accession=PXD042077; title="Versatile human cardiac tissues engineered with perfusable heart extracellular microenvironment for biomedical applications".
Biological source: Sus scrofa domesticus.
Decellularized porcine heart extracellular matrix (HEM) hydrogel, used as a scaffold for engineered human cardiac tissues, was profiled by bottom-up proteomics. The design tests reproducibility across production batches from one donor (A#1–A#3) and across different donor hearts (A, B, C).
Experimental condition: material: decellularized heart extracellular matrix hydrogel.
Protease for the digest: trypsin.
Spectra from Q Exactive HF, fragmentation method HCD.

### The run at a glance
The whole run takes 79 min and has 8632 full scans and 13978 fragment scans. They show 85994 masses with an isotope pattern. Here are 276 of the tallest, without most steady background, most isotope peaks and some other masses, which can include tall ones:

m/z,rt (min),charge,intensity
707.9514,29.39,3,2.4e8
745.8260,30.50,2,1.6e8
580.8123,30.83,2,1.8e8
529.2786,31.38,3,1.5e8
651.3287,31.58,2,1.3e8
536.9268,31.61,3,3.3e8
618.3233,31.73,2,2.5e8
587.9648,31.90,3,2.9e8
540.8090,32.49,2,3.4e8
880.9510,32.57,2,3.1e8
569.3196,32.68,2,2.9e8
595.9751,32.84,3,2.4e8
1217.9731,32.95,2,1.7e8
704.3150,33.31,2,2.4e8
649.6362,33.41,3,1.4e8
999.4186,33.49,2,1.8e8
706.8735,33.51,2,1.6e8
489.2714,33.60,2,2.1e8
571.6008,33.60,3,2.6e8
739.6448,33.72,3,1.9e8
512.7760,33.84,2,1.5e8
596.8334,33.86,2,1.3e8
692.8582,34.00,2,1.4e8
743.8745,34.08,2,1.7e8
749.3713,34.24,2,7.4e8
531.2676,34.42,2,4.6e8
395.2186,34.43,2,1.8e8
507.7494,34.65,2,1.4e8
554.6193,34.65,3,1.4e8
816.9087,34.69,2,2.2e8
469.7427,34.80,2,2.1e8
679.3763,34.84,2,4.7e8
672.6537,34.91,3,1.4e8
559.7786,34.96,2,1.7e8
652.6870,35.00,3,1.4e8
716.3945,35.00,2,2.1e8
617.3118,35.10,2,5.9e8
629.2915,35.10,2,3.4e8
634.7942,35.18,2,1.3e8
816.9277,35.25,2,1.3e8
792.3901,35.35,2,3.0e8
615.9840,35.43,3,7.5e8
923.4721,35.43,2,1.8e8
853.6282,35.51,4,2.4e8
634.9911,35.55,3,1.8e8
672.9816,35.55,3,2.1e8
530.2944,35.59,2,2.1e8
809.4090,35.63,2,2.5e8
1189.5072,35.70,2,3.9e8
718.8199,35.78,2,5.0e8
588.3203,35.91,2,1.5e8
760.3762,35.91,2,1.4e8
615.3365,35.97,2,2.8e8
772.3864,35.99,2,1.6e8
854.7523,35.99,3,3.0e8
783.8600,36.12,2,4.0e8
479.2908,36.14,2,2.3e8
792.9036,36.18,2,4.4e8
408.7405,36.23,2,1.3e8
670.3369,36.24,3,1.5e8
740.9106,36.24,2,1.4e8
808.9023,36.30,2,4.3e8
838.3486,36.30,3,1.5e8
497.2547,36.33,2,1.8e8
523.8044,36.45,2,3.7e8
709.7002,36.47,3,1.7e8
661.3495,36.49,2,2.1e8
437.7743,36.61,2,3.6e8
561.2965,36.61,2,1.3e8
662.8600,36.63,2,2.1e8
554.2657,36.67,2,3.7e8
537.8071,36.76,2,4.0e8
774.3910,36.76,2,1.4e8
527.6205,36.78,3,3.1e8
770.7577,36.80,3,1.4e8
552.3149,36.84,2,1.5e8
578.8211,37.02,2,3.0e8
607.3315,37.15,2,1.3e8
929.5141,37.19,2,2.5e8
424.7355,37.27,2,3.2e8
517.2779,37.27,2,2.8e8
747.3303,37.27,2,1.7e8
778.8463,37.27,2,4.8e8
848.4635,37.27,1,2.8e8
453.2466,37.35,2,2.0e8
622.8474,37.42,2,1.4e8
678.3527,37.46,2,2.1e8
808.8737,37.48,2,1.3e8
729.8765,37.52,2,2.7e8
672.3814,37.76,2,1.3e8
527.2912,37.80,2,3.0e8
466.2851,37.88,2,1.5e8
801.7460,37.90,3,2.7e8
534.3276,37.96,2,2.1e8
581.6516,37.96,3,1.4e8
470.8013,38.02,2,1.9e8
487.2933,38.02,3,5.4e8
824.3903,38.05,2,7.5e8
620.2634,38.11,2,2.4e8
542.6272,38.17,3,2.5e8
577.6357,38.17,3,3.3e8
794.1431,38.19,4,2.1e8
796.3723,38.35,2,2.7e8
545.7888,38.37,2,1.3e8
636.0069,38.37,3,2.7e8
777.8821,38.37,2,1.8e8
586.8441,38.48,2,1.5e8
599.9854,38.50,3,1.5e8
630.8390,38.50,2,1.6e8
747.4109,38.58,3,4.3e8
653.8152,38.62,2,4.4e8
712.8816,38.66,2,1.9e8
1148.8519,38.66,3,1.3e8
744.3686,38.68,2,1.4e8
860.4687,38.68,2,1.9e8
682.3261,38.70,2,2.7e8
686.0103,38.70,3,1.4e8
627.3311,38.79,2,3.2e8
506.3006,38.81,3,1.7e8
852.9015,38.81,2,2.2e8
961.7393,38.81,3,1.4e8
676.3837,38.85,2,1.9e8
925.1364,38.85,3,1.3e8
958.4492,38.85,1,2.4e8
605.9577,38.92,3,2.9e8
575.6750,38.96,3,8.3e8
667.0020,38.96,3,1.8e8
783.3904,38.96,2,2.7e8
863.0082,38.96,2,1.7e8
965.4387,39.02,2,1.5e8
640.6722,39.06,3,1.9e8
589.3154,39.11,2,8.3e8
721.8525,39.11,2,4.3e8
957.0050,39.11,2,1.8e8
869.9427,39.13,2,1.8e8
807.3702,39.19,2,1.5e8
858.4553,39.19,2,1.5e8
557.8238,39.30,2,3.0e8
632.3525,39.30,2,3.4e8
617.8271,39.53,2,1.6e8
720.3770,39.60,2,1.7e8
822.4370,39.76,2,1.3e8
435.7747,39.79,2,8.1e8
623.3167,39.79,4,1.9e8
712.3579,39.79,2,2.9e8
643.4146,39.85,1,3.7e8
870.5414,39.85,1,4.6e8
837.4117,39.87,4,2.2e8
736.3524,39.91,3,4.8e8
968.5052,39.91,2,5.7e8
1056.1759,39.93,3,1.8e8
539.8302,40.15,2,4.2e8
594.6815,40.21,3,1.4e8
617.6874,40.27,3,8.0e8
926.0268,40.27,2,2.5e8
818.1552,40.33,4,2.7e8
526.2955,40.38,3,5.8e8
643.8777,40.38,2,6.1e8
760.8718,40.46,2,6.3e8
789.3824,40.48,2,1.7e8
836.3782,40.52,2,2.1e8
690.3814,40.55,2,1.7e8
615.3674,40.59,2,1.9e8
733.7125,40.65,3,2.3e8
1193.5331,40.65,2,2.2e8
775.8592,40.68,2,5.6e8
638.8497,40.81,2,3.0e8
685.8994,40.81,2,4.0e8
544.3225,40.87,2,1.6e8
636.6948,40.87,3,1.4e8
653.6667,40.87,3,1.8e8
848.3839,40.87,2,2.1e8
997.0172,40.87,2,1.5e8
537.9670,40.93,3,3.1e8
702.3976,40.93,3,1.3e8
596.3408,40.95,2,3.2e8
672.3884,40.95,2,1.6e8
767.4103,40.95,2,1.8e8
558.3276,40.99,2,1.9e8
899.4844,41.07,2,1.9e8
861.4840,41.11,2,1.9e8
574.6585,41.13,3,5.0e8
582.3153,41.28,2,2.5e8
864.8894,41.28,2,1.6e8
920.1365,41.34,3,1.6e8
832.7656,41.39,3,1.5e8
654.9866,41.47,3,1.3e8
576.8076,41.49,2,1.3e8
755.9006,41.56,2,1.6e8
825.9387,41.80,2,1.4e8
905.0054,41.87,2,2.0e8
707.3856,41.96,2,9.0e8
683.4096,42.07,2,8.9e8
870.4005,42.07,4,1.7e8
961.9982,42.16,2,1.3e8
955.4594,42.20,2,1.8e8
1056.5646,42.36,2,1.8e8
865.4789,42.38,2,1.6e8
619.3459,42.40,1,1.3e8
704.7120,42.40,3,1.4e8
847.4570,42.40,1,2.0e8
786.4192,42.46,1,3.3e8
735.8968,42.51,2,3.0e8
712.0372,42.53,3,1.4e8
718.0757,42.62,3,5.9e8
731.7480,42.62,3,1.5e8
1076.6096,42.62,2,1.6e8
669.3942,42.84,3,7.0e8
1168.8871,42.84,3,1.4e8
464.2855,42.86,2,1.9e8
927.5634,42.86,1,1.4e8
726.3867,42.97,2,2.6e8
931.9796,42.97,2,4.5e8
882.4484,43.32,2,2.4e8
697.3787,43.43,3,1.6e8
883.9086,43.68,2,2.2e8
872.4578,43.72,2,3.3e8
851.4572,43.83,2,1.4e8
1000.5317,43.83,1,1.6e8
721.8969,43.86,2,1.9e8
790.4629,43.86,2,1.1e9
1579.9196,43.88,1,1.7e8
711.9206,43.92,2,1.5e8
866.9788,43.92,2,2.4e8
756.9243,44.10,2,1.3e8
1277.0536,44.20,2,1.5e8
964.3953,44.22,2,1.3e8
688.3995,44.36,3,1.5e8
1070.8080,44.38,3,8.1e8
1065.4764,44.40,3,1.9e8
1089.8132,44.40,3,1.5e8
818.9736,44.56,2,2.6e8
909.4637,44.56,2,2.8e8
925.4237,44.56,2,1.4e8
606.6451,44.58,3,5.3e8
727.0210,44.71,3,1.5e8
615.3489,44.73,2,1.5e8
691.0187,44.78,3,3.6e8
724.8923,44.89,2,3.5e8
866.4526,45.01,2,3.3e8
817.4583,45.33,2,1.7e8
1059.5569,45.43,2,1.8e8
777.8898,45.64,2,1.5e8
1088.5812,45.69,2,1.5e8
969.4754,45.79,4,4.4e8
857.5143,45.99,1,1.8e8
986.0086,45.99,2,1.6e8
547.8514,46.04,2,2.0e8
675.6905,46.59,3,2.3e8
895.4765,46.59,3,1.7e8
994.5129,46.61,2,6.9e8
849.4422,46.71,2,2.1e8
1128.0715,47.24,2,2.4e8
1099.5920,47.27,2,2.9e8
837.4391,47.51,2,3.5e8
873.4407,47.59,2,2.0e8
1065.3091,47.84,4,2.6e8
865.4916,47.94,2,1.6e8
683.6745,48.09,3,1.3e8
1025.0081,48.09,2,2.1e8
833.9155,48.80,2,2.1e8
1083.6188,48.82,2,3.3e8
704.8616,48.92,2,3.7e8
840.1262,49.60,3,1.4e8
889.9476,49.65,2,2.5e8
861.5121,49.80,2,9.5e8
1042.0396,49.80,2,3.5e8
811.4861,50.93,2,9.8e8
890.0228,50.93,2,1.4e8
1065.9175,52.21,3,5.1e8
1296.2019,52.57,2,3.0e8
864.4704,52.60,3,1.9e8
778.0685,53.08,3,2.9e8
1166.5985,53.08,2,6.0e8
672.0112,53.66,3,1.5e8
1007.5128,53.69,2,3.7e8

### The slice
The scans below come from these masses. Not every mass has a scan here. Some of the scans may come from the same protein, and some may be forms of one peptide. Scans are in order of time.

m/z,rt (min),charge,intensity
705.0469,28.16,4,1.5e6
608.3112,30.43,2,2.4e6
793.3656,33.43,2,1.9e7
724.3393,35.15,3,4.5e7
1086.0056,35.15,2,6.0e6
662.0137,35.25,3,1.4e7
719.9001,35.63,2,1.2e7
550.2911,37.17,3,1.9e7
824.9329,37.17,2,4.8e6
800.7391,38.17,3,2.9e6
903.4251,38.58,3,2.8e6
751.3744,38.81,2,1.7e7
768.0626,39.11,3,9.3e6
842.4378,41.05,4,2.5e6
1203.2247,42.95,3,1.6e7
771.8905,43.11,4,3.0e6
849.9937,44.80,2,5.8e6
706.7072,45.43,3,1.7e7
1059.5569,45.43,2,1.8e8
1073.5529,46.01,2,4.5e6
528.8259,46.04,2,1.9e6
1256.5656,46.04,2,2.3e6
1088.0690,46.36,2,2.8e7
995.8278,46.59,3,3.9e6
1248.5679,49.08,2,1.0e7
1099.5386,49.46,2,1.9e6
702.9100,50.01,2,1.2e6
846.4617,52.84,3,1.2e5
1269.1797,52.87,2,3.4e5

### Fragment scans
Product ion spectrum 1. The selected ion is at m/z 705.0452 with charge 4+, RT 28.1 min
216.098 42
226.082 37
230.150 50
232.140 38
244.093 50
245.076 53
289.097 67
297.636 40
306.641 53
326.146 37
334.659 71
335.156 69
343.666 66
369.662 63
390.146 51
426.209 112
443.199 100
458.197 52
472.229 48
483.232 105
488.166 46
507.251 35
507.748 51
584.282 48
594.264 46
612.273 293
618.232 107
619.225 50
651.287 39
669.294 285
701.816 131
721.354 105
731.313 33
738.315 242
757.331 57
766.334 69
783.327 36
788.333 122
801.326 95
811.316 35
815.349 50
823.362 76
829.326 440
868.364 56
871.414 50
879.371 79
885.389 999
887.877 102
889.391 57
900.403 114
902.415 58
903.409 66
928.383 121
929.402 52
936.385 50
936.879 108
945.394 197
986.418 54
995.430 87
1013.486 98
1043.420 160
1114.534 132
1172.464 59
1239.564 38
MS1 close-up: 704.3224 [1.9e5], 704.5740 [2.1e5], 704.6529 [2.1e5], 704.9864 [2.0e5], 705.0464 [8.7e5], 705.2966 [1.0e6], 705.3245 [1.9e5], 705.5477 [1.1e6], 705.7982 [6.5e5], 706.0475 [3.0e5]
Hits: none found

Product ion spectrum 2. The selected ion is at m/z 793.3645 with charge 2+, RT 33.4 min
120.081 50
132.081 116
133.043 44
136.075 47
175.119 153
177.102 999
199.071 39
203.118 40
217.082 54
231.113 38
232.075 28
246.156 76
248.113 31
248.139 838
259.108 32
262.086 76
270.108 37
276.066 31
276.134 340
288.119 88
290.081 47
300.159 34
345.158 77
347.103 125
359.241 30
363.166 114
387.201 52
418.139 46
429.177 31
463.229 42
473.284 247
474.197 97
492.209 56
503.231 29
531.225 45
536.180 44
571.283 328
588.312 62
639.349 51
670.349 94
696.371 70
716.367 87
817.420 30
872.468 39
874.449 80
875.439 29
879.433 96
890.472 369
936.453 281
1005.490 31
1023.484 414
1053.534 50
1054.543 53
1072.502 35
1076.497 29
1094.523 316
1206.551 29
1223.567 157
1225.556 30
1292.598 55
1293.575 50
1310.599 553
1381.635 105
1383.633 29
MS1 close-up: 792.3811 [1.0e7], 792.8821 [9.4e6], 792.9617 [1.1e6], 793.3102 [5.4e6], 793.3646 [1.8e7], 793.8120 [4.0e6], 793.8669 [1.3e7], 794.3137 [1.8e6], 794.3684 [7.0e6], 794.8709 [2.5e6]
Hits:
* (cam)-FASEASGYQDNIAR, probability 80%
Protein: Desmin (DES, P02540), if the peptide is right
Interpreted peaks:
120.081 → Imm-F
136.075 → Imm-Y
175.119 → y1
177.102 → a1
199.071 → int(SE-H2O)
217.082 → int(SE)
246.156 → y2
248.139 → a2
270.108 → int(ASE-H2O)
276.134 → b2
288.119 → int(ASE)
345.158 → b3-H2O
359.241 → y3
363.166 → b3
473.284 → y4
474.197 → b4-H2O
492.209 → b4
571.283 → y5-NH3
588.312 → y5
716.367 → y6
879.433 → y7
936.453 → y8
1023.484 → y9
1094.523 → y10
1223.567 → y11
1292.598 → y12-H2O
1293.575 → y12-NH3
1310.599 → y12
1381.635 → y13

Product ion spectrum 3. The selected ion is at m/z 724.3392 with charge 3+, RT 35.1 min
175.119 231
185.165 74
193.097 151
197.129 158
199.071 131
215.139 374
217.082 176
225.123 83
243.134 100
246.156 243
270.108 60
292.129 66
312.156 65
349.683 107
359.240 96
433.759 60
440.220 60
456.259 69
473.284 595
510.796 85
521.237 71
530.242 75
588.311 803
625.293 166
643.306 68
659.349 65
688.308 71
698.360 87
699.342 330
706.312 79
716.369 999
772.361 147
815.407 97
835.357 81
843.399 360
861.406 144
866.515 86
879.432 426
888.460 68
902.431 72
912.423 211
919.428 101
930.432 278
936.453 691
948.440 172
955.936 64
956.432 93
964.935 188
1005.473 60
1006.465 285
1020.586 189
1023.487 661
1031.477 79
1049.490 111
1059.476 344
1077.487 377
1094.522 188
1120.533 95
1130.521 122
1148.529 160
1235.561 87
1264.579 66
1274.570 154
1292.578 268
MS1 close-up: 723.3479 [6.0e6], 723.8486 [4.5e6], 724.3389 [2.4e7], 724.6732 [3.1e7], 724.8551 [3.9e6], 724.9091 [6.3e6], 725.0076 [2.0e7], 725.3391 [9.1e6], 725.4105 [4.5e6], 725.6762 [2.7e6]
Hits:
* ELEDRFASEASGYQDNIAR, probability 99%
Protein: Desmin (DES, P02540)
Interpreted peaks:
175.119 → y1
199.071 → int(SE-H2O)
215.139 → a2
217.082 → int(SE)
225.123 → b2-H2O
243.134 → b2
246.156 → y2
292.129 → int(YQ)
349.683 → y6-H2O 2+
359.240 → y3
440.220 → y7 2+
456.259 → y4-NH3
473.284 → y4
530.242 → b9-H2O 2+
588.311 → y5
625.293 → b5-H2O
643.306 → b5
698.360 → y6-H2O
699.342 → y6-NH3
716.369 → y6
772.361 → b6-H2O
843.399 → b7-H2O
861.406 → b7
879.432 → y7
919.428 → y8-NH3
930.432 → b8-H2O
936.453 → y8
948.440 → b8
955.936 → y17-H2O 2+
956.432 → y17-NH3 2+
964.935 → y17 2+
1005.473 → y9-H2O
1006.465 → y9-NH3
1023.487 → y9
1049.490 → a9
1059.476 → b9-H2O
1077.487 → b9
1094.522 → y10
1120.533 → a10
1130.521 → b10-H2O
1148.529 → b10
1235.561 → b11
1264.579 → a12
1274.570 → b12-H2O
1292.578 → b12

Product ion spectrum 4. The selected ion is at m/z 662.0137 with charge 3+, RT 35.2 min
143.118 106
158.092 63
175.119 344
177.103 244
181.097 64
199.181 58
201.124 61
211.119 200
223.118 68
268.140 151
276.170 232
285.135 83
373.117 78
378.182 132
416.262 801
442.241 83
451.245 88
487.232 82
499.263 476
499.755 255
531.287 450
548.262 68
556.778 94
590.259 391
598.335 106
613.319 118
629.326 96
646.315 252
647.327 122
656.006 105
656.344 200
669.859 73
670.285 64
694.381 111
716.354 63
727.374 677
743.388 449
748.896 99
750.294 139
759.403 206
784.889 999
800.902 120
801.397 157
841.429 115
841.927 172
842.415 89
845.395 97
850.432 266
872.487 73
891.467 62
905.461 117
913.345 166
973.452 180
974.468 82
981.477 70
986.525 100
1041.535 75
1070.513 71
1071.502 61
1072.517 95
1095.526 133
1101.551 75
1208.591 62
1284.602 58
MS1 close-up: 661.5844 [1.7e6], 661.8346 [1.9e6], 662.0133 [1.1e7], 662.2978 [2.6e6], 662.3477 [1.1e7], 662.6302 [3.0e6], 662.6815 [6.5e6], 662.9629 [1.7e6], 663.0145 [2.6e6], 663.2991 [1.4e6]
Hits:
* (cam)-ARVDVERDNLLDDLQR, probability 70%
Protein: Desmin (DES, P02540), if the peptide is right
Interpreted peaks:
158.092 → y1-NH3
175.119 → y1
268.140 → b2-NH3
416.262 → y3
442.241 → b7 2+
499.263 → b4
499.755 → b8 2+
531.287 → y4
548.262 → b9-NH3 2+
556.778 → b9 2+
598.335 → b5
613.319 → b10 2+
629.326 → y10 2+
646.315 → y5
656.006 → precursor-H2O 3+
656.344 → precursor-NH3 3+
669.859 → b11 2+
727.374 → b6
743.388 → y12 2+
759.403 → y6
784.889 → b13 2+
800.902 → y13 2+
801.397 → y13 2+ M+1
841.429 → b14 2+
841.927 → y14-NH3 2+
850.432 → y14 2+
872.487 → y7
905.461 → b15 2+
981.477 → b8-NH3
986.525 → y8
1095.526 → b9-NH3
1101.551 → y9
1208.591 → b10-NH3

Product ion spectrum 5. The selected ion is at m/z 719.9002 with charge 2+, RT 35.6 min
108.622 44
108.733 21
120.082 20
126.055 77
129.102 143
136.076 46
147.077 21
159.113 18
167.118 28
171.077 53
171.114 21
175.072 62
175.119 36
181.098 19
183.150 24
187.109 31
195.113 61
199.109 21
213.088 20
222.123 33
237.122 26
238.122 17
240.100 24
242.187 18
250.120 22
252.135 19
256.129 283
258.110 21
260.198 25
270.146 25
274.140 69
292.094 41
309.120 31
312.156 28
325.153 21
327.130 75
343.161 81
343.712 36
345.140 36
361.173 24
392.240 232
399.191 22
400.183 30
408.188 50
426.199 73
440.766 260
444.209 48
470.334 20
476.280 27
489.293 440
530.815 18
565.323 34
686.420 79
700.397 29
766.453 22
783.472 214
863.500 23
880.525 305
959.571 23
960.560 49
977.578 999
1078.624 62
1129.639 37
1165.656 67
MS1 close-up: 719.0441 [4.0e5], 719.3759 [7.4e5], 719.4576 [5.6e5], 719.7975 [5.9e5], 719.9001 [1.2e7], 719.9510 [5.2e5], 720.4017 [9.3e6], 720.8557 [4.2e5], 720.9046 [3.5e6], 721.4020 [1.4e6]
Hits:
* SSVSTPPPPISLTR, probability 99%
Protein: Muscular LMNA interacting protein (A0A8D0YJ92)
Interpreted peaks:
147.077 → a2
159.113 → int(SV-CO)
167.118 → int(PP-CO)
171.114 → int(TP-CO)
175.072 → b2
175.119 → y1
181.098 → int(TP-H2O)
187.109 → int(SV)
195.113 → int(PP)
199.109 → int(TP)
256.129 → b3-H2O
274.140 → b3
343.161 → b4-H2O
361.173 → b4
392.240 → y7 2+
440.766 → y8 2+
444.209 → b5-H2O
476.280 → y4
489.293 → y9 2+
530.815 → y10-H2O 2+
686.420 → y6
766.453 → y7-NH3
783.472 → y7
863.500 → y8-NH3
880.525 → y8
959.571 → y9-H2O
960.560 → y9-NH3
977.578 → y9
1078.624 → y10
1165.656 → y11

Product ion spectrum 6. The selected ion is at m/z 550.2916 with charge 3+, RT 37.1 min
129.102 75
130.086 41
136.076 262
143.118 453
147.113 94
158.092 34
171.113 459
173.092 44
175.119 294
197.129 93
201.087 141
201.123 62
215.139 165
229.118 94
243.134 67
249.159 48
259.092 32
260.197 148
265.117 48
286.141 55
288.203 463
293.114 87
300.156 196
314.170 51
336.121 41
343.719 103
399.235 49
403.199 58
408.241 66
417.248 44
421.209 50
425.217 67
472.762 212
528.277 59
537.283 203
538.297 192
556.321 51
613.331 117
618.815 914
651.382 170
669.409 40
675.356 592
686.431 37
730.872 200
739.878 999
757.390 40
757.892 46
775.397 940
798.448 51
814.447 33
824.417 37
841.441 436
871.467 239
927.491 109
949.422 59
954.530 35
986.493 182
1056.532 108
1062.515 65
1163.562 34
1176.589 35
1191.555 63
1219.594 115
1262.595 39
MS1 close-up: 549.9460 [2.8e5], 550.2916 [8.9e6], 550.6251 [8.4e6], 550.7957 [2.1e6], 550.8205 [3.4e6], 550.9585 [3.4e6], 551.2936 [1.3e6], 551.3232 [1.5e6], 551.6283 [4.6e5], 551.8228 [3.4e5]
Hits:
* VAEIYEEELRELR, probability 99%
Protein: Desmin (DES, P02540)
Interpreted peaks:
136.076 → Imm-Y
143.118 → a2
158.092 → y1-NH3
171.113 → b2
173.092 → int(AE-CO)
175.119 → y1
201.087 → int(AE)
215.139 → int(EI-CO)
243.134 → int(EI)
259.092 → int(EE)
265.117 → int(YE-CO)
288.203 → y2
293.114 → int(YE)
300.156 → b3
314.170 → int(AEI)
343.719 → y5 2+
399.235 → y3-H2O
408.241 → y6 2+
417.248 → y3
472.762 → y7 2+
528.277 → y8-H2O 2+
537.283 → y8 2+
556.321 → y4-NH3
618.815 → y9 2+
669.409 → y5-NH3
675.356 → y10 2+
686.431 → y5
730.872 → y11-H2O 2+
739.878 → y11 2+
775.397 → y12 2+
798.448 → y6-NH3
927.491 → y7-NH3
1056.532 → y8-NH3
1219.594 → y9-NH3

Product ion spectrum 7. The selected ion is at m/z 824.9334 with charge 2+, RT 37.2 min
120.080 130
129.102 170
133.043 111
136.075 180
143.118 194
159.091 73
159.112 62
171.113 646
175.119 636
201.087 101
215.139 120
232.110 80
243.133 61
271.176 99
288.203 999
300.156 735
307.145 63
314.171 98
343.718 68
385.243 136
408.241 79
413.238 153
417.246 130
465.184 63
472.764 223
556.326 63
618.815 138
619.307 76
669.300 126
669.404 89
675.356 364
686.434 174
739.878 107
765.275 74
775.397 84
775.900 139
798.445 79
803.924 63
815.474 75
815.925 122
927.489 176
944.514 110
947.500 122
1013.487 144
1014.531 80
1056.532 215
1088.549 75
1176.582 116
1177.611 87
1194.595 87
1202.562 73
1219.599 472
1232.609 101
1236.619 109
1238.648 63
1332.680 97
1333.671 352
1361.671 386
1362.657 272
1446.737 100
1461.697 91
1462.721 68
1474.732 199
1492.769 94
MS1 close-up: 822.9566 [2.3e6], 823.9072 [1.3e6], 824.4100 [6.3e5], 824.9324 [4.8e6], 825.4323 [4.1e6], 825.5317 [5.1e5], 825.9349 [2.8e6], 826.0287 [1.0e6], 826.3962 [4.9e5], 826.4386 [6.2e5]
The same neutral mass as scan 6, at another charge and at about the same time. Shared peaks include that scan's y3, y5, y6 2+, y7 2+, y9 2+, y10 2+, y11 2+ and y12 2+.
Hits:
* VAEIYEEELRELR, probability 99%
Protein: Desmin (DES, P02540)
Interpreted peaks:
136.075 → Imm-Y
143.118 → a2
171.113 → b2
175.119 → y1
201.087 → int(AE)
215.139 → int(EI-CO)
243.133 → int(EI)
271.176 → y2-NH3
288.203 → y2
300.156 → b3
314.171 → int(AEI)
385.243 → a4
408.241 → y6 2+
413.238 → b4
417.246 → y3
472.764 → y7 2+
556.326 → y4-NH3
618.815 → y9 2+
669.404 → y5-NH3
675.356 → y10 2+
686.434 → y5
739.878 → y11 2+
775.397 → y12 2+
775.900 → y12 2+ M+1
798.445 → y6-NH3
815.474 → y6
815.925 → precursor-H2O 2+
927.489 → y7-NH3
944.514 → y7
1056.532 → y8-NH3
1219.599 → y9-NH3
1232.609 → b10
1236.619 → y9
1332.680 → y10-NH3
1333.671 → a11
1361.671 → b11
1474.732 → b12

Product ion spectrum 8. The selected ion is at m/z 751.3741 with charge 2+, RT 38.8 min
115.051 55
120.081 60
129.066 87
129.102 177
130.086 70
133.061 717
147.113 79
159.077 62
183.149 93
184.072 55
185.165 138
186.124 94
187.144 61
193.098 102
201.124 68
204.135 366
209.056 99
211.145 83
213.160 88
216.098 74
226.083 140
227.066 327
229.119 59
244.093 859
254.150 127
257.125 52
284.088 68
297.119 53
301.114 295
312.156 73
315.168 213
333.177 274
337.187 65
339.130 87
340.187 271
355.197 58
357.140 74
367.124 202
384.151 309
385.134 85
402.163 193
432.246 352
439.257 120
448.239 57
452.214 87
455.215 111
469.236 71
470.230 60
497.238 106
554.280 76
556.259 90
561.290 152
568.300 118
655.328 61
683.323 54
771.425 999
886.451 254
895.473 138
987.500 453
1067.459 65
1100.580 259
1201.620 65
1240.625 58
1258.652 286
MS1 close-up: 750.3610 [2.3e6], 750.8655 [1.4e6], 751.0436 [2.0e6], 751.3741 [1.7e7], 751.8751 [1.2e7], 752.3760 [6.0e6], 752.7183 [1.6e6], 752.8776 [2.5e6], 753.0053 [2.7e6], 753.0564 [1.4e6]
Hits:
* DQGTLTDPLEVEGK, probability 99%
Protein: Muscular LMNA interacting protein (A0A8D0YJ92)
Interpreted peaks:
129.102 → y1-H2O
130.086 → y1-NH3
147.113 → y1
159.077 → int(GT)
183.149 → int(PL-CO)
186.124 → y2-H2O
201.124 → int(EV-CO)
204.135 → y2
211.145 → int(PL)
216.098 → a2
226.083 → b2-H2O
227.066 → b2-NH3
229.119 → int(EV)
244.093 → b2
284.088 → b3-NH3
301.114 → b3
315.168 → y3-H2O
333.177 → y3
340.187 → int(PLE)
384.151 → b4-H2O
385.134 → b4-NH3
402.163 → b4
432.246 → y4
439.257 → int(PLEV)
455.215 → int(DPLE)
497.238 → b5-H2O
561.290 → y5
568.300 → int(PLEVE)
771.425 → y7
886.451 → y8
987.500 → y9
1100.580 → y10
1258.652 → y12

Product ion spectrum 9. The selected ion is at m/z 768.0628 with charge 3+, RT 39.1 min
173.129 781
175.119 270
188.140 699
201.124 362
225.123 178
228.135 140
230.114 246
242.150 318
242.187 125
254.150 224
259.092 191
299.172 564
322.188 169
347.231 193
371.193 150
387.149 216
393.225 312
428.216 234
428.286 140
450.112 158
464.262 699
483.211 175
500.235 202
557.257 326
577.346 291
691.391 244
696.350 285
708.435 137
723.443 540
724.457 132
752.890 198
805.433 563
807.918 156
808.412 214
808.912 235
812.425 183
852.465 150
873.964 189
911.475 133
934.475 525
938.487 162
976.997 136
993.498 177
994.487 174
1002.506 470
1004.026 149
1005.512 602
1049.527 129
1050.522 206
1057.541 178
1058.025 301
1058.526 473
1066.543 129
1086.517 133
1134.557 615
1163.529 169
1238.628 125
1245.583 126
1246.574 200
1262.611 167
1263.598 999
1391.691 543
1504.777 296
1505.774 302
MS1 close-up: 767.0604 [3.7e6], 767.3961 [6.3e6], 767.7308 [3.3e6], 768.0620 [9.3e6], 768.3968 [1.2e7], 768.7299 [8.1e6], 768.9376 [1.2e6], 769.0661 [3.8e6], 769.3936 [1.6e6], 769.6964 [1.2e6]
Hits:
* (cam)-LQEEIQLKEEAENNLAAFR, probability 75%
Protein: Desmin (DES, P02540), if the peptide is right
Interpreted peaks:
175.119 → y1
228.135 → int(NL)
242.150 → int(IQ)
242.187 → int(LK)
259.092 → int(EE)
299.172 → b2
322.188 → y2
371.193 → int(EIQ)
387.149 → int(QEE)
393.225 → y3
428.216 → b3
464.262 → y4
500.235 → int(QEEI)
557.257 → b4
577.346 → y5
691.391 → y6
696.350 → y12 2+
752.890 → y13 2+
805.433 → y7
807.918 → y14-H2O 2+
808.412 → y14-NH3 2+
808.912 → y14-NH3 2+ M+1
934.475 → y8
993.498 → y17-H2O 2+
1002.506 → y17 2+
1005.512 → y9
1058.025 → y18-NH3 2+
1058.526 → y18-NH3 2+ M+1
1066.543 → y18 2+
1134.557 → y10
1245.583 → y11-H2O
1246.574 → y11-NH3
1263.598 → y11
1391.691 → y12
1504.777 → y13
1505.774 → y13 M+1

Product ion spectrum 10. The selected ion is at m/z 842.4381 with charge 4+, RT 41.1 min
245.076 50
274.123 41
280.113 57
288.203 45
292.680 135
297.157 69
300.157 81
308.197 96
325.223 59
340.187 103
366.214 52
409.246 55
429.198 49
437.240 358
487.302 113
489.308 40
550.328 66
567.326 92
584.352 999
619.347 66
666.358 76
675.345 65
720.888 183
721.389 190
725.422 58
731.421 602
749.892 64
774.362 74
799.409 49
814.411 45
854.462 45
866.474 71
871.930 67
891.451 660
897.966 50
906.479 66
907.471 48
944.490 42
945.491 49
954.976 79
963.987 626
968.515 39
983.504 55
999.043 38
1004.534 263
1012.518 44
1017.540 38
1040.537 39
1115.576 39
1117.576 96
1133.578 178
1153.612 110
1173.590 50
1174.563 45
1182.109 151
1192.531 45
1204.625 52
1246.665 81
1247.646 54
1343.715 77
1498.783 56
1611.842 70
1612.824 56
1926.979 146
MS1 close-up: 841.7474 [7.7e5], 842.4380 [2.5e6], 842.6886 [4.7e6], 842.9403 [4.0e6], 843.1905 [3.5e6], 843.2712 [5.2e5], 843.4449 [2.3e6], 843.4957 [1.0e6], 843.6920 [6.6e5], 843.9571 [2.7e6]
Hits:
* ALDEPVKTEGISKDNTLDPPLELC(cam)FPAQLR, probability 99%
Protein: Muscular LMNA interacting protein (A0A8D0YJ92)
Interpreted peaks:
245.076 → int(DE)
274.123 → int(LC(cam))
288.203 → y2
292.680 → y5 2+
297.157 → int(PAQ)
300.157 → b3
308.197 → int(PPL)
325.223 → int(PVK)
340.187 → int(PLE)
366.214 → y6 2+
429.198 → b4
437.240 → int(PPLE)
487.302 → y4
550.328 → int(PPLEL)
567.326 → y5-NH3
584.352 → y5
675.345 → b19 3+
720.888 → y12 2+
721.389 → y12 2+ M+1
731.421 → y6
799.409 → b15 2+
854.462 → b8
891.451 → y7
897.966 → b17-NH3 2+
906.479 → b17 2+
954.976 → b18-H2O 2+
963.987 → b18 2+
983.504 → b9
1004.534 → y8
1012.518 → b19 2+
1115.576 → y9-H2O
1117.576 → b21 2+
1133.578 → y9
1153.612 → b11
1173.590 → b22-NH3 2+
1182.109 → b22 2+
1246.665 → y10
1343.715 → y11
1926.979 → b18

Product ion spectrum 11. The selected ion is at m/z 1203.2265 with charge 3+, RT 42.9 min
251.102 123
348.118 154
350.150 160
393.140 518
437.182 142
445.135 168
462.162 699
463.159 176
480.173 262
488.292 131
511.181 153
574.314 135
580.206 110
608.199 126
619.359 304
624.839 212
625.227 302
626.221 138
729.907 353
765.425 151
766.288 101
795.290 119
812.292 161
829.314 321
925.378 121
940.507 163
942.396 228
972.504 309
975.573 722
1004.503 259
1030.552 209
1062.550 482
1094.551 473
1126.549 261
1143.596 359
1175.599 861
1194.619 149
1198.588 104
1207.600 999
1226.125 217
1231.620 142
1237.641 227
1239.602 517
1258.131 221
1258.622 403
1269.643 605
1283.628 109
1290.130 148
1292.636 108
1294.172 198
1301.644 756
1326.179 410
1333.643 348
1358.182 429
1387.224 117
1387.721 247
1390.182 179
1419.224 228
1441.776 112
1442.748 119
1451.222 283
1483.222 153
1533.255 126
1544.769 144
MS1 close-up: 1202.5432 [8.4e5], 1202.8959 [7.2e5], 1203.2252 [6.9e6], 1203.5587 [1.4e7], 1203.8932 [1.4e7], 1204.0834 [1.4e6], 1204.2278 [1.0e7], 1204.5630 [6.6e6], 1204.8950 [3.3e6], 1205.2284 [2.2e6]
Hits:
* NDYSYWLSTPEPM(ox)P(ox)M(ox)SMAPITGDSIRPFISR, probability 20%
* NDYSYWLSTPEPM(ox)PM(ox)SM(ox)APITGDSIRPFISR, probability 15%
* NDYSYWLSTPEP(ox)MP(ox)M(ox)SMAPITGDSIRPFISR, probability 10%
* NDYSYWLSTPEP(ox)MPM(ox)SM(ox)APITGDSIRPFISR, probability 10%
Protein: Collagen type IV alpha 1 chain (COL4A1, A0A8D1P524), if the peptide is right
Interpreted peaks under the best match:
393.140 → b3
437.182 → int(SYW)
462.162 → b4-H2O
480.173 → b4
488.292 → y8 2+
574.314 → y10 2+
619.359 → y5
624.839 → y11 2+
625.227 → b5-H2O
729.907 → y13 2+
765.425 → y14 2+
812.292 → b6-NH3
829.314 → b6
925.378 → b7-NH3
942.396 → b7
972.504 → y18-CH4SO 2+
975.573 → y8
1004.503 → y18 2+
1094.551 → y20-CH4SO 2+
1126.549 → y20 2+
1207.600 → y22-CH4SO 2+
1239.602 → y22 2+
1290.130 → y23 2+
1301.644 → y24-CH4SO 2+
1333.643 → y24 2+
1358.182 → y25-CH4SO 2+
1390.182 → y25 2+
1441.776 → y13-NH3
1451.222 → y26-CH4SO 2+
1483.222 → y26 2+

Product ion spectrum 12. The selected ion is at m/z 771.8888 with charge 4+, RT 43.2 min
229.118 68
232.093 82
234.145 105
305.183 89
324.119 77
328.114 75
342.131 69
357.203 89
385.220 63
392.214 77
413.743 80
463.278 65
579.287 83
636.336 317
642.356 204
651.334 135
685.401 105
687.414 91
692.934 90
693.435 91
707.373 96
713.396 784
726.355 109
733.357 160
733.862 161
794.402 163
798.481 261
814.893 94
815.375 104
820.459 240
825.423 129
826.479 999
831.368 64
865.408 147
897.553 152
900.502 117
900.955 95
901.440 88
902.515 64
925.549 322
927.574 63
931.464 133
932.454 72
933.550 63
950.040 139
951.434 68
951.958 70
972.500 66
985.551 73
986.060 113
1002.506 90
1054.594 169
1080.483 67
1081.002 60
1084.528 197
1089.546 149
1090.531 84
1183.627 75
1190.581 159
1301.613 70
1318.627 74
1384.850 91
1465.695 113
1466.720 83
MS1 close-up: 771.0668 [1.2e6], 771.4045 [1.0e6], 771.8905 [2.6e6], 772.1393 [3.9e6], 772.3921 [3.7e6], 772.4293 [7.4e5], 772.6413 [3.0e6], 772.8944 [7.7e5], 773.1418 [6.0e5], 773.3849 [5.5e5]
Hits:
* RLDVTGALVEETATYFQTSAHSAPFSASK, probability 99%
Protein: Muscular LMNA interacting protein (A0A8D0YJ92)
Interpreted peaks:
229.118 → int(LD)
234.145 → y2
305.183 → y3
357.203 → b7 2+
385.220 → b3
392.214 → y4
413.743 → b8 2+
463.278 → b9 2+
636.336 → y6
642.356 → b6
685.401 → a7
707.373 → y7
713.396 → b7
733.357 → y14 2+
733.862 → y14 2+ M+1
794.402 → y8
798.481 → a8
814.893 → y15 2+
826.479 → b8
865.408 → y16 2+
897.553 → a9
925.549 → b9
931.464 → y9
1002.506 → y10
1054.594 → b10
1089.546 → y11
1183.627 → b11
1190.581 → y12
1301.613 → y13-NH3
1318.627 → y13
1465.695 → y14

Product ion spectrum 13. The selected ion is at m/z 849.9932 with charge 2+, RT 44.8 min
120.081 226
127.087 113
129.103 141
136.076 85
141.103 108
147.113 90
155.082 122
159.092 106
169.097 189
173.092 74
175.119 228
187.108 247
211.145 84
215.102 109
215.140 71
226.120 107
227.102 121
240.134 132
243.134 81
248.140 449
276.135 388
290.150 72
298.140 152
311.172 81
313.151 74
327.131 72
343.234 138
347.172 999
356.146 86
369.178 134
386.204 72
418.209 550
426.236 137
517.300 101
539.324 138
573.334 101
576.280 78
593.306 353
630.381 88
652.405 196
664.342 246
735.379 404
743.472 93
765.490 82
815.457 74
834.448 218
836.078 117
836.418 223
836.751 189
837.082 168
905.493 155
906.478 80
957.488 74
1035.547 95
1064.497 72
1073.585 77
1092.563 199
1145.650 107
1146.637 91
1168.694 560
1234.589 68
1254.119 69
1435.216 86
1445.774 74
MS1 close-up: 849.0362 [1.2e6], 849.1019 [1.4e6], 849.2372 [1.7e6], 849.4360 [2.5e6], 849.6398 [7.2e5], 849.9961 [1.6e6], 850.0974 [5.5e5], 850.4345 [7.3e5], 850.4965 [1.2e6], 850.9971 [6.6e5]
Hits:
* (cam)-AFAAIPTNILLLEQK, probability 75%
Protein: Muscular LMNA interacting protein (A0A8D0YJ92), if the peptide is right
Interpreted peaks:
120.081 → Imm-F
129.103 → y1-H2O
147.113 → y1
248.140 → a2
276.135 → b2
290.150 → int(FAA)
313.151 → int(PTN)
347.172 → b3
386.204 → y3-H2O
418.209 → b4
426.236 → int(IPTN)
517.300 → y4
630.381 → y5
652.405 → int(PTNILL)
743.472 → y6
1168.694 → y10

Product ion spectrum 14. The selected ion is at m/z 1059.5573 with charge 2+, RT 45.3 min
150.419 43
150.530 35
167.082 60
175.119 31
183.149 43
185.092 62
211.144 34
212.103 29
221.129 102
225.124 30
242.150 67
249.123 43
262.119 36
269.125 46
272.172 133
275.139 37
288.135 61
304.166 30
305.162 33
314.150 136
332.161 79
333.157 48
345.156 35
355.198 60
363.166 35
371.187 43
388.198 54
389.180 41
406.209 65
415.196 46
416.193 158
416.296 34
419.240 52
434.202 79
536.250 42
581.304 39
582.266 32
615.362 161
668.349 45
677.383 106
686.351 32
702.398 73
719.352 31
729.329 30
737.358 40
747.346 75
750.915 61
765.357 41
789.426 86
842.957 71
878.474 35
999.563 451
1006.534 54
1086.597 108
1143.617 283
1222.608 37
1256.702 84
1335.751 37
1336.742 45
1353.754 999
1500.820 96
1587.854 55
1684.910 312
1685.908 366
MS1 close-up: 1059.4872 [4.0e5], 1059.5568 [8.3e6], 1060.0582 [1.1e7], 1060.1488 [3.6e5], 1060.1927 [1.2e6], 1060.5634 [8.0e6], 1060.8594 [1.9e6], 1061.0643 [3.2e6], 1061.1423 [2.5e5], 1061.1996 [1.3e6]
Hits:
* TFGGAPSFPLGSPLSSPVFPR, probability 99%
Protein: Desmin (DES, P02540)
Interpreted peaks:
167.082 → int(PS-H2O)
175.119 → y1
183.149 → int(PL-CO)
185.092 → int(PS)
211.144 → int(PL)
221.129 → a2
249.123 → b2
262.119 → int(FGG)
272.172 → y2
288.135 → b3-H2O
314.150 → int(PSF-H2O)
332.161 → int(PSF)
333.157 → int(FGGA)
345.156 → b4-H2O
355.198 → int(PLGS)
363.166 → b4
406.209 → a5
416.193 → b5-H2O
419.240 → y3
434.202 → b5
615.362 → y5
677.383 → y13 2+
702.398 → y6
737.358 → a8
747.346 → b8-H2O
750.915 → y14 2+
765.357 → b8
789.426 → y7
842.957 → y16 2+
878.474 → y17 2+
999.563 → y9
1086.597 → y10
1143.617 → y11
1256.702 → y12
1335.751 → y13-H2O
1353.754 → y13
1500.820 → y14
1587.854 → y15
1684.910 → y16
1685.908 → y16 M+1

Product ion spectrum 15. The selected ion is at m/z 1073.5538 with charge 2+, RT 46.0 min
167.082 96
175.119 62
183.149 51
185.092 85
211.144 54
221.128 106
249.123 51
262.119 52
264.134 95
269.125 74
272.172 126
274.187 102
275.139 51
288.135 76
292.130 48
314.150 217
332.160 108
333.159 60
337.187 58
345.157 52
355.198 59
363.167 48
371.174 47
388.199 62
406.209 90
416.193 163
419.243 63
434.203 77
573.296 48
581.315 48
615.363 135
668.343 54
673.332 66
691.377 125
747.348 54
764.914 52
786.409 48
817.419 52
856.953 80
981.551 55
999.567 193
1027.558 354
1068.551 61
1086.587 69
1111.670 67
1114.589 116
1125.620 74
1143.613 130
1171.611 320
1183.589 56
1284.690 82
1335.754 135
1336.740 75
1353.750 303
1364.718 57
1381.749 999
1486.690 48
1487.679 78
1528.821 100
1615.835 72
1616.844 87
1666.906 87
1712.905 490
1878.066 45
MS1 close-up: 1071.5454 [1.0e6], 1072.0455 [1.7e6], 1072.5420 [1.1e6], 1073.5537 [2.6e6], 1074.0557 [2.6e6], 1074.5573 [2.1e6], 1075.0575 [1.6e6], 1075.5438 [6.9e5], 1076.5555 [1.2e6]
Hits:
* TFGGAPSFPLGSPLS(fo)SPVFPR, probability 45%
* TFGGAPSFPLGSPLSS(fo)PVFPR, probability 45%
Protein: Desmin (DES, P02540)
Interpreted peaks under the best match:
167.082 → int(PS-H2O)
175.119 → y1
183.149 → int(PL-CO)
185.092 → int(PS)
211.144 → int(PL)
221.128 → a2
249.123 → b2
262.119 → int(FGG)
272.172 → y2
288.135 → b3-H2O
314.150 → int(PSF-H2O)
332.160 → int(PSF)
345.157 → b4-H2O
355.198 → int(PLGS)
363.167 → b4
406.209 → a5
416.193 → b5-H2O
419.243 → y3
434.203 → b5
615.363 → y5
691.377 → y13 2+
747.348 → b8-H2O
764.914 → y14 2+
817.419 → y7
856.953 → y16 2+
1027.558 → y9
1114.589 → y10
1171.611 → y11
1284.690 → y12
1364.718 → y13-NH3
1381.749 → y13
1528.821 → y14
1615.835 → y15
1616.844 → y15 M+1
1712.905 → y16

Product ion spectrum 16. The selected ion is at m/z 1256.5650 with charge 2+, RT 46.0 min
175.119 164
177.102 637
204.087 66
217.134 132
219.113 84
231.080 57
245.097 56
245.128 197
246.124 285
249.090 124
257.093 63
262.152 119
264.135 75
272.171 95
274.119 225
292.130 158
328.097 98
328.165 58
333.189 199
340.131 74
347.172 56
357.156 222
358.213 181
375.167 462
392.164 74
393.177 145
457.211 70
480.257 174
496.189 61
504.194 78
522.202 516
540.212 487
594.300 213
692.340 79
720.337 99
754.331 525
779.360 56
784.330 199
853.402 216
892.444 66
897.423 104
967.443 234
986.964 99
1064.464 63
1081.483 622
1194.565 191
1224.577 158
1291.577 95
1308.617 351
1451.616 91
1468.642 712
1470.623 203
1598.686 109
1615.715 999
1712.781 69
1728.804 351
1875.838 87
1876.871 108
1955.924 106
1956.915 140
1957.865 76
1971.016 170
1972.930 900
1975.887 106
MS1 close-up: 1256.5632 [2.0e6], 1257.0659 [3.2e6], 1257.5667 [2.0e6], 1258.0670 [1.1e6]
Hits:
* (cam)-FSTM(ox)PFLFC(cam)NINNVC(cam)NFASR, probability 75%
Protein: Collagen type IV alpha 1 chain (COL4A1, A0A8D1P524), if the peptide is right
Interpreted peaks:
175.119 → y1
177.102 → a1
219.113 → int(FA)
231.080 → int(TM(ox)-H2O)
245.097 → int(M(ox)P)
245.128 → y2-NH3
249.090 → int(TM(ox))
262.152 → y2
264.135 → a2
274.119 → b2-H2O
292.130 → b2
328.165 → int(NNV)
333.189 → y3
358.213 → int(PFL)
375.167 → b3-H2O
392.164 → int(M(ox)PF)
393.177 → b3
480.257 → y4
522.202 → b4-H2O
540.212 → b4
594.300 → y5
720.337 → b6-CH4SO
754.331 → y6
779.360 → int(PFLFC(cam)N)
784.330 → b6
853.402 → y7
897.423 → b7
967.443 → y8
986.964 → y16 2+
1064.464 → y9-NH3
1081.483 → y9
1194.565 → y10
1291.577 → y11-NH3
1308.617 → y11
1451.616 → y12-NH3
1468.642 → y12
1598.686 → y13-NH3
1615.715 → y13
1728.804 → y14
1972.930 → y16

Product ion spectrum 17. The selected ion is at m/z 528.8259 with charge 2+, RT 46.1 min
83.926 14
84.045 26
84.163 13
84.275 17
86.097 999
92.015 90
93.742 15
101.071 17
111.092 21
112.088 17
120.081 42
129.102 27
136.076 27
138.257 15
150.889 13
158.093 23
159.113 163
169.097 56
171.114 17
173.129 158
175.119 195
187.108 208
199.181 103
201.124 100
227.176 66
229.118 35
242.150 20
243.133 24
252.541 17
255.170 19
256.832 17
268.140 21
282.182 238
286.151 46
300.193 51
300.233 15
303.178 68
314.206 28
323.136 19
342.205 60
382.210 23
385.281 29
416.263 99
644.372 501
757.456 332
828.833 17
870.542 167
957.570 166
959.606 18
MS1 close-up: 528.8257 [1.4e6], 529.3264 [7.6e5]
Hits:
* VSLLDLLQR, probability 99%
Protein: Dystonin (A0A8D0SR96)
Interpreted peaks:
84.045 → Imm-Q-NH3
86.097 → Imm-L/I
101.071 → Imm-Q
112.088 → Imm-R-NH3
158.093 → y1-NH3
159.113 → a2
169.097 → b2-H2O
173.129 → int(SL-CO)
175.119 → y1
187.108 → b2
199.181 → int(LL-CO)
201.124 → int(SL)
227.176 → int(LL)
229.118 → int(LD)
242.150 → int(LQ)
282.182 → b3-H2O
286.151 → y2-NH3
300.193 → b3
303.178 → y2
314.206 → int(SLL)
342.205 → int(LLD)
416.263 → y3
644.372 → y5
757.456 → y6
870.542 → y7
957.570 → y8

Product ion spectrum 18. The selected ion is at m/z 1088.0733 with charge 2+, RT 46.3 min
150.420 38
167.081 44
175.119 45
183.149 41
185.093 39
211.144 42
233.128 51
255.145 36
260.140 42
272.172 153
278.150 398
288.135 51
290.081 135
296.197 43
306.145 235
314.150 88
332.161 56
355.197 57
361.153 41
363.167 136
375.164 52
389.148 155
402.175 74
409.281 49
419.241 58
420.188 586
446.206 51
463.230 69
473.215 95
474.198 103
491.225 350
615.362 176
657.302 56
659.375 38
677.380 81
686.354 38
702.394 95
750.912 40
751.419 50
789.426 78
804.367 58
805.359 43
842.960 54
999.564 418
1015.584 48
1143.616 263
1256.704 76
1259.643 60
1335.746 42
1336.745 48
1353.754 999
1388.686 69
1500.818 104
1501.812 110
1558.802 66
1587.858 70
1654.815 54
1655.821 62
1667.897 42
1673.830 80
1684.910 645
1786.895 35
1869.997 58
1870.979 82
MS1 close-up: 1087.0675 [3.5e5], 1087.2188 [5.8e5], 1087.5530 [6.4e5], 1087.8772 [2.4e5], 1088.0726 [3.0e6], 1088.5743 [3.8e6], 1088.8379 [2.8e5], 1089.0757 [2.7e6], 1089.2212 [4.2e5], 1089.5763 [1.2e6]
Hits:
* (cam)-TFGGAPSFPLGSPLSSPVFPR, probability 30%
Protein: Desmin (DES, P02540), if the peptide is right
Interpreted peaks:
167.081 → int(PS-H2O)
175.119 → y1
183.149 → int(PL-CO)
185.093 → int(PS)
211.144 → int(PL)
255.145 → y2-NH3
272.172 → y2
278.150 → a2
288.135 → b2-H2O
306.145 → b2
314.150 → int(PSF-H2O)
332.161 → int(PSF)
355.197 → int(PLGS)
363.167 → b3
402.175 → b4-H2O
419.241 → y3
420.188 → b4
463.230 → a5
473.215 → b5-H2O
491.225 → b5
615.362 → y5
657.302 → b7-H2O
677.380 → y13 2+
702.394 → y6
750.912 → y14 2+
751.419 → y14 2+ M+1
789.426 → y7
804.367 → b8-H2O
842.960 → y16 2+
999.564 → y9
1143.616 → y11
1256.704 → y12
1335.746 → y13-H2O
1336.745 → y13-H2O M+1
1353.754 → y13
1500.818 → y14
1501.812 → y14 M+1
1587.858 → y15
1684.910 → y16
1869.997 → y19

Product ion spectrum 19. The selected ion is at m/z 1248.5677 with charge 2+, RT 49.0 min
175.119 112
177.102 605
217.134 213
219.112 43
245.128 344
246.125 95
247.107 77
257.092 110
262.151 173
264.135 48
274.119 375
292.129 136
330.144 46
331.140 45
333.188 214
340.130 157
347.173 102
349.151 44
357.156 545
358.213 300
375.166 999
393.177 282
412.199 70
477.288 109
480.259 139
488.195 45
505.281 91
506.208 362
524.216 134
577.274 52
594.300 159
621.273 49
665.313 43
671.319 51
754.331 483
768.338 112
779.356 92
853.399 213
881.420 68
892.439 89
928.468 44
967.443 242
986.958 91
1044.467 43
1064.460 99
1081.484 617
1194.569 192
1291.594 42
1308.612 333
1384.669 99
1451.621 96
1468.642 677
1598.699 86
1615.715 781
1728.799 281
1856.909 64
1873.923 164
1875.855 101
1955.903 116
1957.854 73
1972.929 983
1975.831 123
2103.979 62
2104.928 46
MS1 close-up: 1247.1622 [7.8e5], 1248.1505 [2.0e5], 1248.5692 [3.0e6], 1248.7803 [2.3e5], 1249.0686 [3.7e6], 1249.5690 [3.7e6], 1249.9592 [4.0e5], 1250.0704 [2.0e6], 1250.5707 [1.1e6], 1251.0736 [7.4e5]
Hits:
* (cam)-FSTMPFLFC(cam)NINNVC(cam)NFASR, probability 75%
Protein: Collagen type IV alpha 1 chain (COL4A1, A0A8D1P524), if the peptide is right
Interpreted peaks:
175.119 → y1
177.102 → a1
217.134 → int(PF-CO)
219.112 → int(FA)
245.128 → int(PF)
262.151 → y2
264.135 → a2
274.119 → b2-H2O
292.129 → b2
333.188 → y3
358.213 → int(PFL)
375.166 → b3-H2O
393.177 → b3
480.259 → y4
488.195 → int(NNVC(cam))
505.281 → int(PFLF)
506.208 → b4-H2O
524.216 → b4
577.274 → y5-NH3
594.300 → y5
621.273 → b5
665.313 → int(PFLFC(cam))
754.331 → y6
768.338 → b6
779.356 → int(PFLFC(cam)N)
853.399 → y7
881.420 → b7
967.443 → y8
986.958 → y16 2+
1064.460 → y9-NH3
1081.484 → y9
1194.569 → y10
1291.594 → y11-NH3
1308.612 → y11
1451.621 → y12-NH3
1468.642 → y12
1615.715 → y13
1728.799 → y14
1875.855 → y15
1955.903 → y16-NH3
1972.929 → y16

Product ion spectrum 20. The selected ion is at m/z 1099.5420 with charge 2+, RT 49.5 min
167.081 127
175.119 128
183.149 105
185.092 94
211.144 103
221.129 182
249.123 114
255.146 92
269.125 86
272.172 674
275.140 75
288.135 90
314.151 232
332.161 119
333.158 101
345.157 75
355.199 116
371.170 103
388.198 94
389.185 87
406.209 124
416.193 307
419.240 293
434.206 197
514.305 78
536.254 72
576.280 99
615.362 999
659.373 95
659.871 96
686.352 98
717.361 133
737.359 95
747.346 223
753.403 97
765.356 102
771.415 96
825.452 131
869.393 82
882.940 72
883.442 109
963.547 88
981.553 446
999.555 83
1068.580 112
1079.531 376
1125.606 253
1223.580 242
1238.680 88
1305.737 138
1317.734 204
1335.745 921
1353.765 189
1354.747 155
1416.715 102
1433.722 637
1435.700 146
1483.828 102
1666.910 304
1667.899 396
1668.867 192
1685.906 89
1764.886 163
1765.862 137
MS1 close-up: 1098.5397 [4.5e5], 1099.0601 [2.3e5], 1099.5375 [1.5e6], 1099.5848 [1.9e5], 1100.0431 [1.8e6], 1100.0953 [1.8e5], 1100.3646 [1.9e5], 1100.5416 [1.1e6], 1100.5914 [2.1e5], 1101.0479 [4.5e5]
Against scan 14, the neutral mass is about 79.97 Da heavier. Shared peaks include scan 14's b2, b5, b8, y1, y2, y3 and y5. Moved by the same mass, divided by the ion's charge: scan 14's y7 to 869.393, y9 to 1079.531, y11 to 1223.580, y13 to 1433.722, y13 2+ to 717.361.
Hits:
* TFGGAPSFPLGSPLSS(ph)PVFPR, probability 90%
* TFGGAPSFPLGSPLS(ph)SPVFPR, probability 5%
Protein: Desmin (DES, P02540)
Interpreted peaks under the best match:
167.081 → int(PS-H2O)
175.119 → y1
183.149 → int(PL-CO)
185.092 → int(PS)
211.144 → int(PL)
221.129 → a2
249.123 → b2
255.146 → y2-NH3
272.172 → y2
288.135 → b3-H2O
314.151 → int(PSF-H2O)
332.161 → int(PSF)
333.158 → int(FGGA)
345.157 → b4-H2O
355.199 → int(PLGS)
406.209 → a5
416.193 → b5-H2O
419.240 → y3
434.206 → b5
615.362 → y5
717.361 → y13 2+
737.359 → a8
747.346 → b8-H2O
765.356 → b8
771.415 → y7-H3PO4
869.393 → y7
882.940 → y16 2+
883.442 → y16 2+ M+1
981.553 → y9-H3PO4
1068.580 → y10-H3PO4
1079.531 → y9
1125.606 → y11-H3PO4
1223.580 → y11
1238.680 → y12-H3PO4
1335.745 → y13-H3PO4
1416.715 → b15
1433.722 → y13
1666.910 → y16-H3PO4
1667.899 → y16-H3PO4 M+1
1764.886 → y16

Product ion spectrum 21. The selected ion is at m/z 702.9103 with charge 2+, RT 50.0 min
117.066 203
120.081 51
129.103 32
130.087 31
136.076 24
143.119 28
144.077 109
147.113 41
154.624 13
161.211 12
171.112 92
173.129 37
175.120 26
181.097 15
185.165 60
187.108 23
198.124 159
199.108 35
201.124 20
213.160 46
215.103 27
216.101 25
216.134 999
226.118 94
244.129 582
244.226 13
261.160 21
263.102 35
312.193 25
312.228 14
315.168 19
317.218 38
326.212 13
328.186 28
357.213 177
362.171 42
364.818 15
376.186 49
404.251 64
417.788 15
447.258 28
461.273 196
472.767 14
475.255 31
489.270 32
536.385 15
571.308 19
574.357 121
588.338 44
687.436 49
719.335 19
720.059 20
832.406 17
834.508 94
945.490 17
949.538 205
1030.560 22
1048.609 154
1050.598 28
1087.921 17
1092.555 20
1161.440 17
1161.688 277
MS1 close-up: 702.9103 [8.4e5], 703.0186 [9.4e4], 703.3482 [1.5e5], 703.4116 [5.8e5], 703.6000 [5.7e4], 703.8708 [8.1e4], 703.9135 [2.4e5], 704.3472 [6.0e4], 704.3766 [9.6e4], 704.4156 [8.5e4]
Hits:
* (cam)-SVLVDFLIGSGLK, probability 70%
Protein: Inositol-3-phosphate synthase 1 (ISYNA1, A0A0B8RVT0), if the peptide is right
Interpreted peaks:
117.066 → a1
120.081 → Imm-F
129.103 → y1-H2O
130.087 → y1-NH3
143.119 → int(IG-CO)
147.113 → y1
171.112 → int(IG)
185.165 → int(VL-CO)
187.108 → int(VD-CO)
213.160 → int(VL)
215.103 → int(VD)
216.134 → a2
226.118 → b2-H2O
244.129 → b2
261.160 → int(FL)
263.102 → int(DF)
312.228 → int(VLV)
315.168 → int(IGSG)
317.218 → y3
328.186 → int(LVD)
357.213 → b3
362.171 → int(VDF)
376.186 → int(DFL)
404.251 → y4
461.273 → y5
475.255 → int(LVDF)
489.270 → int(DFLI)
571.308 → b5
574.357 → y6
687.436 → y7
834.508 → y8
949.538 → y9
1048.609 → y10
1161.688 → y11

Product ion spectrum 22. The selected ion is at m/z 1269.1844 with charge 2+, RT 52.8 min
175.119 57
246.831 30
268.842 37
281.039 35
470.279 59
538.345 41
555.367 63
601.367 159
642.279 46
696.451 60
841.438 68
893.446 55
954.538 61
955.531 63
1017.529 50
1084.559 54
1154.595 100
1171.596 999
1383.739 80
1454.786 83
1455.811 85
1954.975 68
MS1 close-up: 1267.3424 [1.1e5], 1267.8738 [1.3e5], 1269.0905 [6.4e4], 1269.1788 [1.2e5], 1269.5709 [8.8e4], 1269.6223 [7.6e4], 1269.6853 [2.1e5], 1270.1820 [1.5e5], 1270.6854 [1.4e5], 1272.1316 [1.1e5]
Hits:
* GLLWLLEEEALVPGATEDALLER, probability 90%
Protein: Unconventional myosin-XVIIIa (A0A8D0QEV8)
Interpreted peaks:
175.119 → y1
470.279 → b4
601.367 → y5
696.451 → b6
954.538 → b8
1017.529 → y9
1154.595 → b10
1171.596 → y11
1383.739 → y13
1454.786 → y14
1954.975 → y18

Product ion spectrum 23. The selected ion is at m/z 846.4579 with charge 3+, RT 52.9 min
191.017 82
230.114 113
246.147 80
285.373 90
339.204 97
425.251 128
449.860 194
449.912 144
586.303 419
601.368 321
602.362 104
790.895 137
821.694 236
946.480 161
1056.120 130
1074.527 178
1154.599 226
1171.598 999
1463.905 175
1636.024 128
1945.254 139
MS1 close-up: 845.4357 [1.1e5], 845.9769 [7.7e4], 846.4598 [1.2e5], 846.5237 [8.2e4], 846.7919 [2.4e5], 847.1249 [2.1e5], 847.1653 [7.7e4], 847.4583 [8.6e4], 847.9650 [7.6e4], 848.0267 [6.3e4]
Same neutral mass as scan 22, in a different charge state and at about the same time. Recurring here: that scan's b10, y5 and y11.
Hits:
* GLLWLLEEEALVPGATEDALLER, probability 60%
Protein: Unconventional myosin-XVIIIa (A0A8D0QEV8), if the peptide is right
Interpreted peaks:
230.114 → int(GAT)
586.303 → y11 2+
601.368 → y5
946.480 → y8
1074.527 → y10
1154.599 → b10
1171.598 → y11

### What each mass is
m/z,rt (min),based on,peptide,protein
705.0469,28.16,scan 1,unknown,-
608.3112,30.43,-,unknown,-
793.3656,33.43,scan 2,(cam)-FASEASGYQDNIAR (uncertain),"DES, if the peptide is right"
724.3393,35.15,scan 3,ELEDRFASEASGYQDNIAR,DES
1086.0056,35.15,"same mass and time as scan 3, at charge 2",ELEDRFASEASGYQDNIAR,DES
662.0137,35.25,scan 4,(cam)-ARVDVERDNLLDDLQR (uncertain),"DES, if the peptide is right"
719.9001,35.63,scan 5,SSVSTPPPPISLTR,Muscular LMNA interacting protein (A0A8D0YJ92)
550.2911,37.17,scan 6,VAEIYEEELRELR,DES
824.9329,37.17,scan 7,VAEIYEEELRELR,DES
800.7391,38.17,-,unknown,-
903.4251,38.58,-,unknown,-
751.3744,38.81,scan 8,DQGTLTDPLEVEGK,Muscular LMNA interacting protein (A0A8D0YJ92)
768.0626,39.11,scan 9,(cam)-LQEEIQLKEEAENNLAAFR (uncertain),"DES, if the peptide is right"
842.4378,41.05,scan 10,ALDEPVKTEGISKDNTLDPPLELC(cam)FPAQLR,Muscular LMNA interacting protein (A0A8D0YJ92)
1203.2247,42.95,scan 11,NDYSYWLSTPEPM(ox)P(ox)M(ox)SMAPITGDSIRPFISR (only a guess),"COL4A1, if the peptide is right"
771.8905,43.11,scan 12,RLDVTGALVEETATYFQTSAHSAPFSASK,Muscular LMNA interacting protein (A0A8D0YJ92)
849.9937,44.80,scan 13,(cam)-AFAAIPTNILLLEQK (uncertain),"Muscular LMNA interacting protein (A0A8D0YJ92), if the peptide is right"
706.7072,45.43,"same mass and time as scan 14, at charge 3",TFGGAPSFPLGSPLSSPVFPR,DES
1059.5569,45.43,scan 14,TFGGAPSFPLGSPLSSPVFPR,DES
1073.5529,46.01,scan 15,TFGGAPSFPLGSPLS(fo)SPVFPR (site uncertain),DES
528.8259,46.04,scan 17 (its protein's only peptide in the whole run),VSLLDLLQR,Dystonin (A0A8D0SR96) (rests on one peptide)
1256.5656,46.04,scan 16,(cam)-FSTM(ox)PFLFC(cam)NINNVC(cam)NFASR (uncertain),"COL4A1, if the peptide is right"
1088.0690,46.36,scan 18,(cam)-TFGGAPSFPLGSPLSSPVFPR (only a guess),"DES, if the peptide is right"
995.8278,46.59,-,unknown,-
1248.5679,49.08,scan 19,(cam)-FSTMPFLFC(cam)NINNVC(cam)NFASR (uncertain),"COL4A1, if the peptide is right"
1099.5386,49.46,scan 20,TFGGAPSFPLGSPLSS(ph)PVFPR (site uncertain),DES
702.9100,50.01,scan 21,(cam)-SVLVDFLIGSGLK (uncertain),"ISYNA1, if the peptide is right"
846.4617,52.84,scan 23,GLLWLLEEEALVPGATEDALLER (uncertain),"Unconventional myosin-XVIIIa (A0A8D0QEV8), if the peptide is right"
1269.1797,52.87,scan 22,GLLWLLEEEALVPGATEDALLER,Unconventional myosin-XVIIIa (A0A8D0QEV8)

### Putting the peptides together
- Scans 3, 6, 7, 14, 15 and 20: 3 peptides of Desmin (DES, P02540). These scans cover residues 17-37, 152-164 and 352-370 of its 471 residues. Scans 2, 4, 9 and 18 may belong here too.
- Scans 5, 8, 10 and 12: 4 peptides of Muscular LMNA interacting protein (A0A8D0YJ92). These scans cover residues 91-104, 252-280, 687-700 and 747-776 of its 846 residues. Scan 13 may belong here too.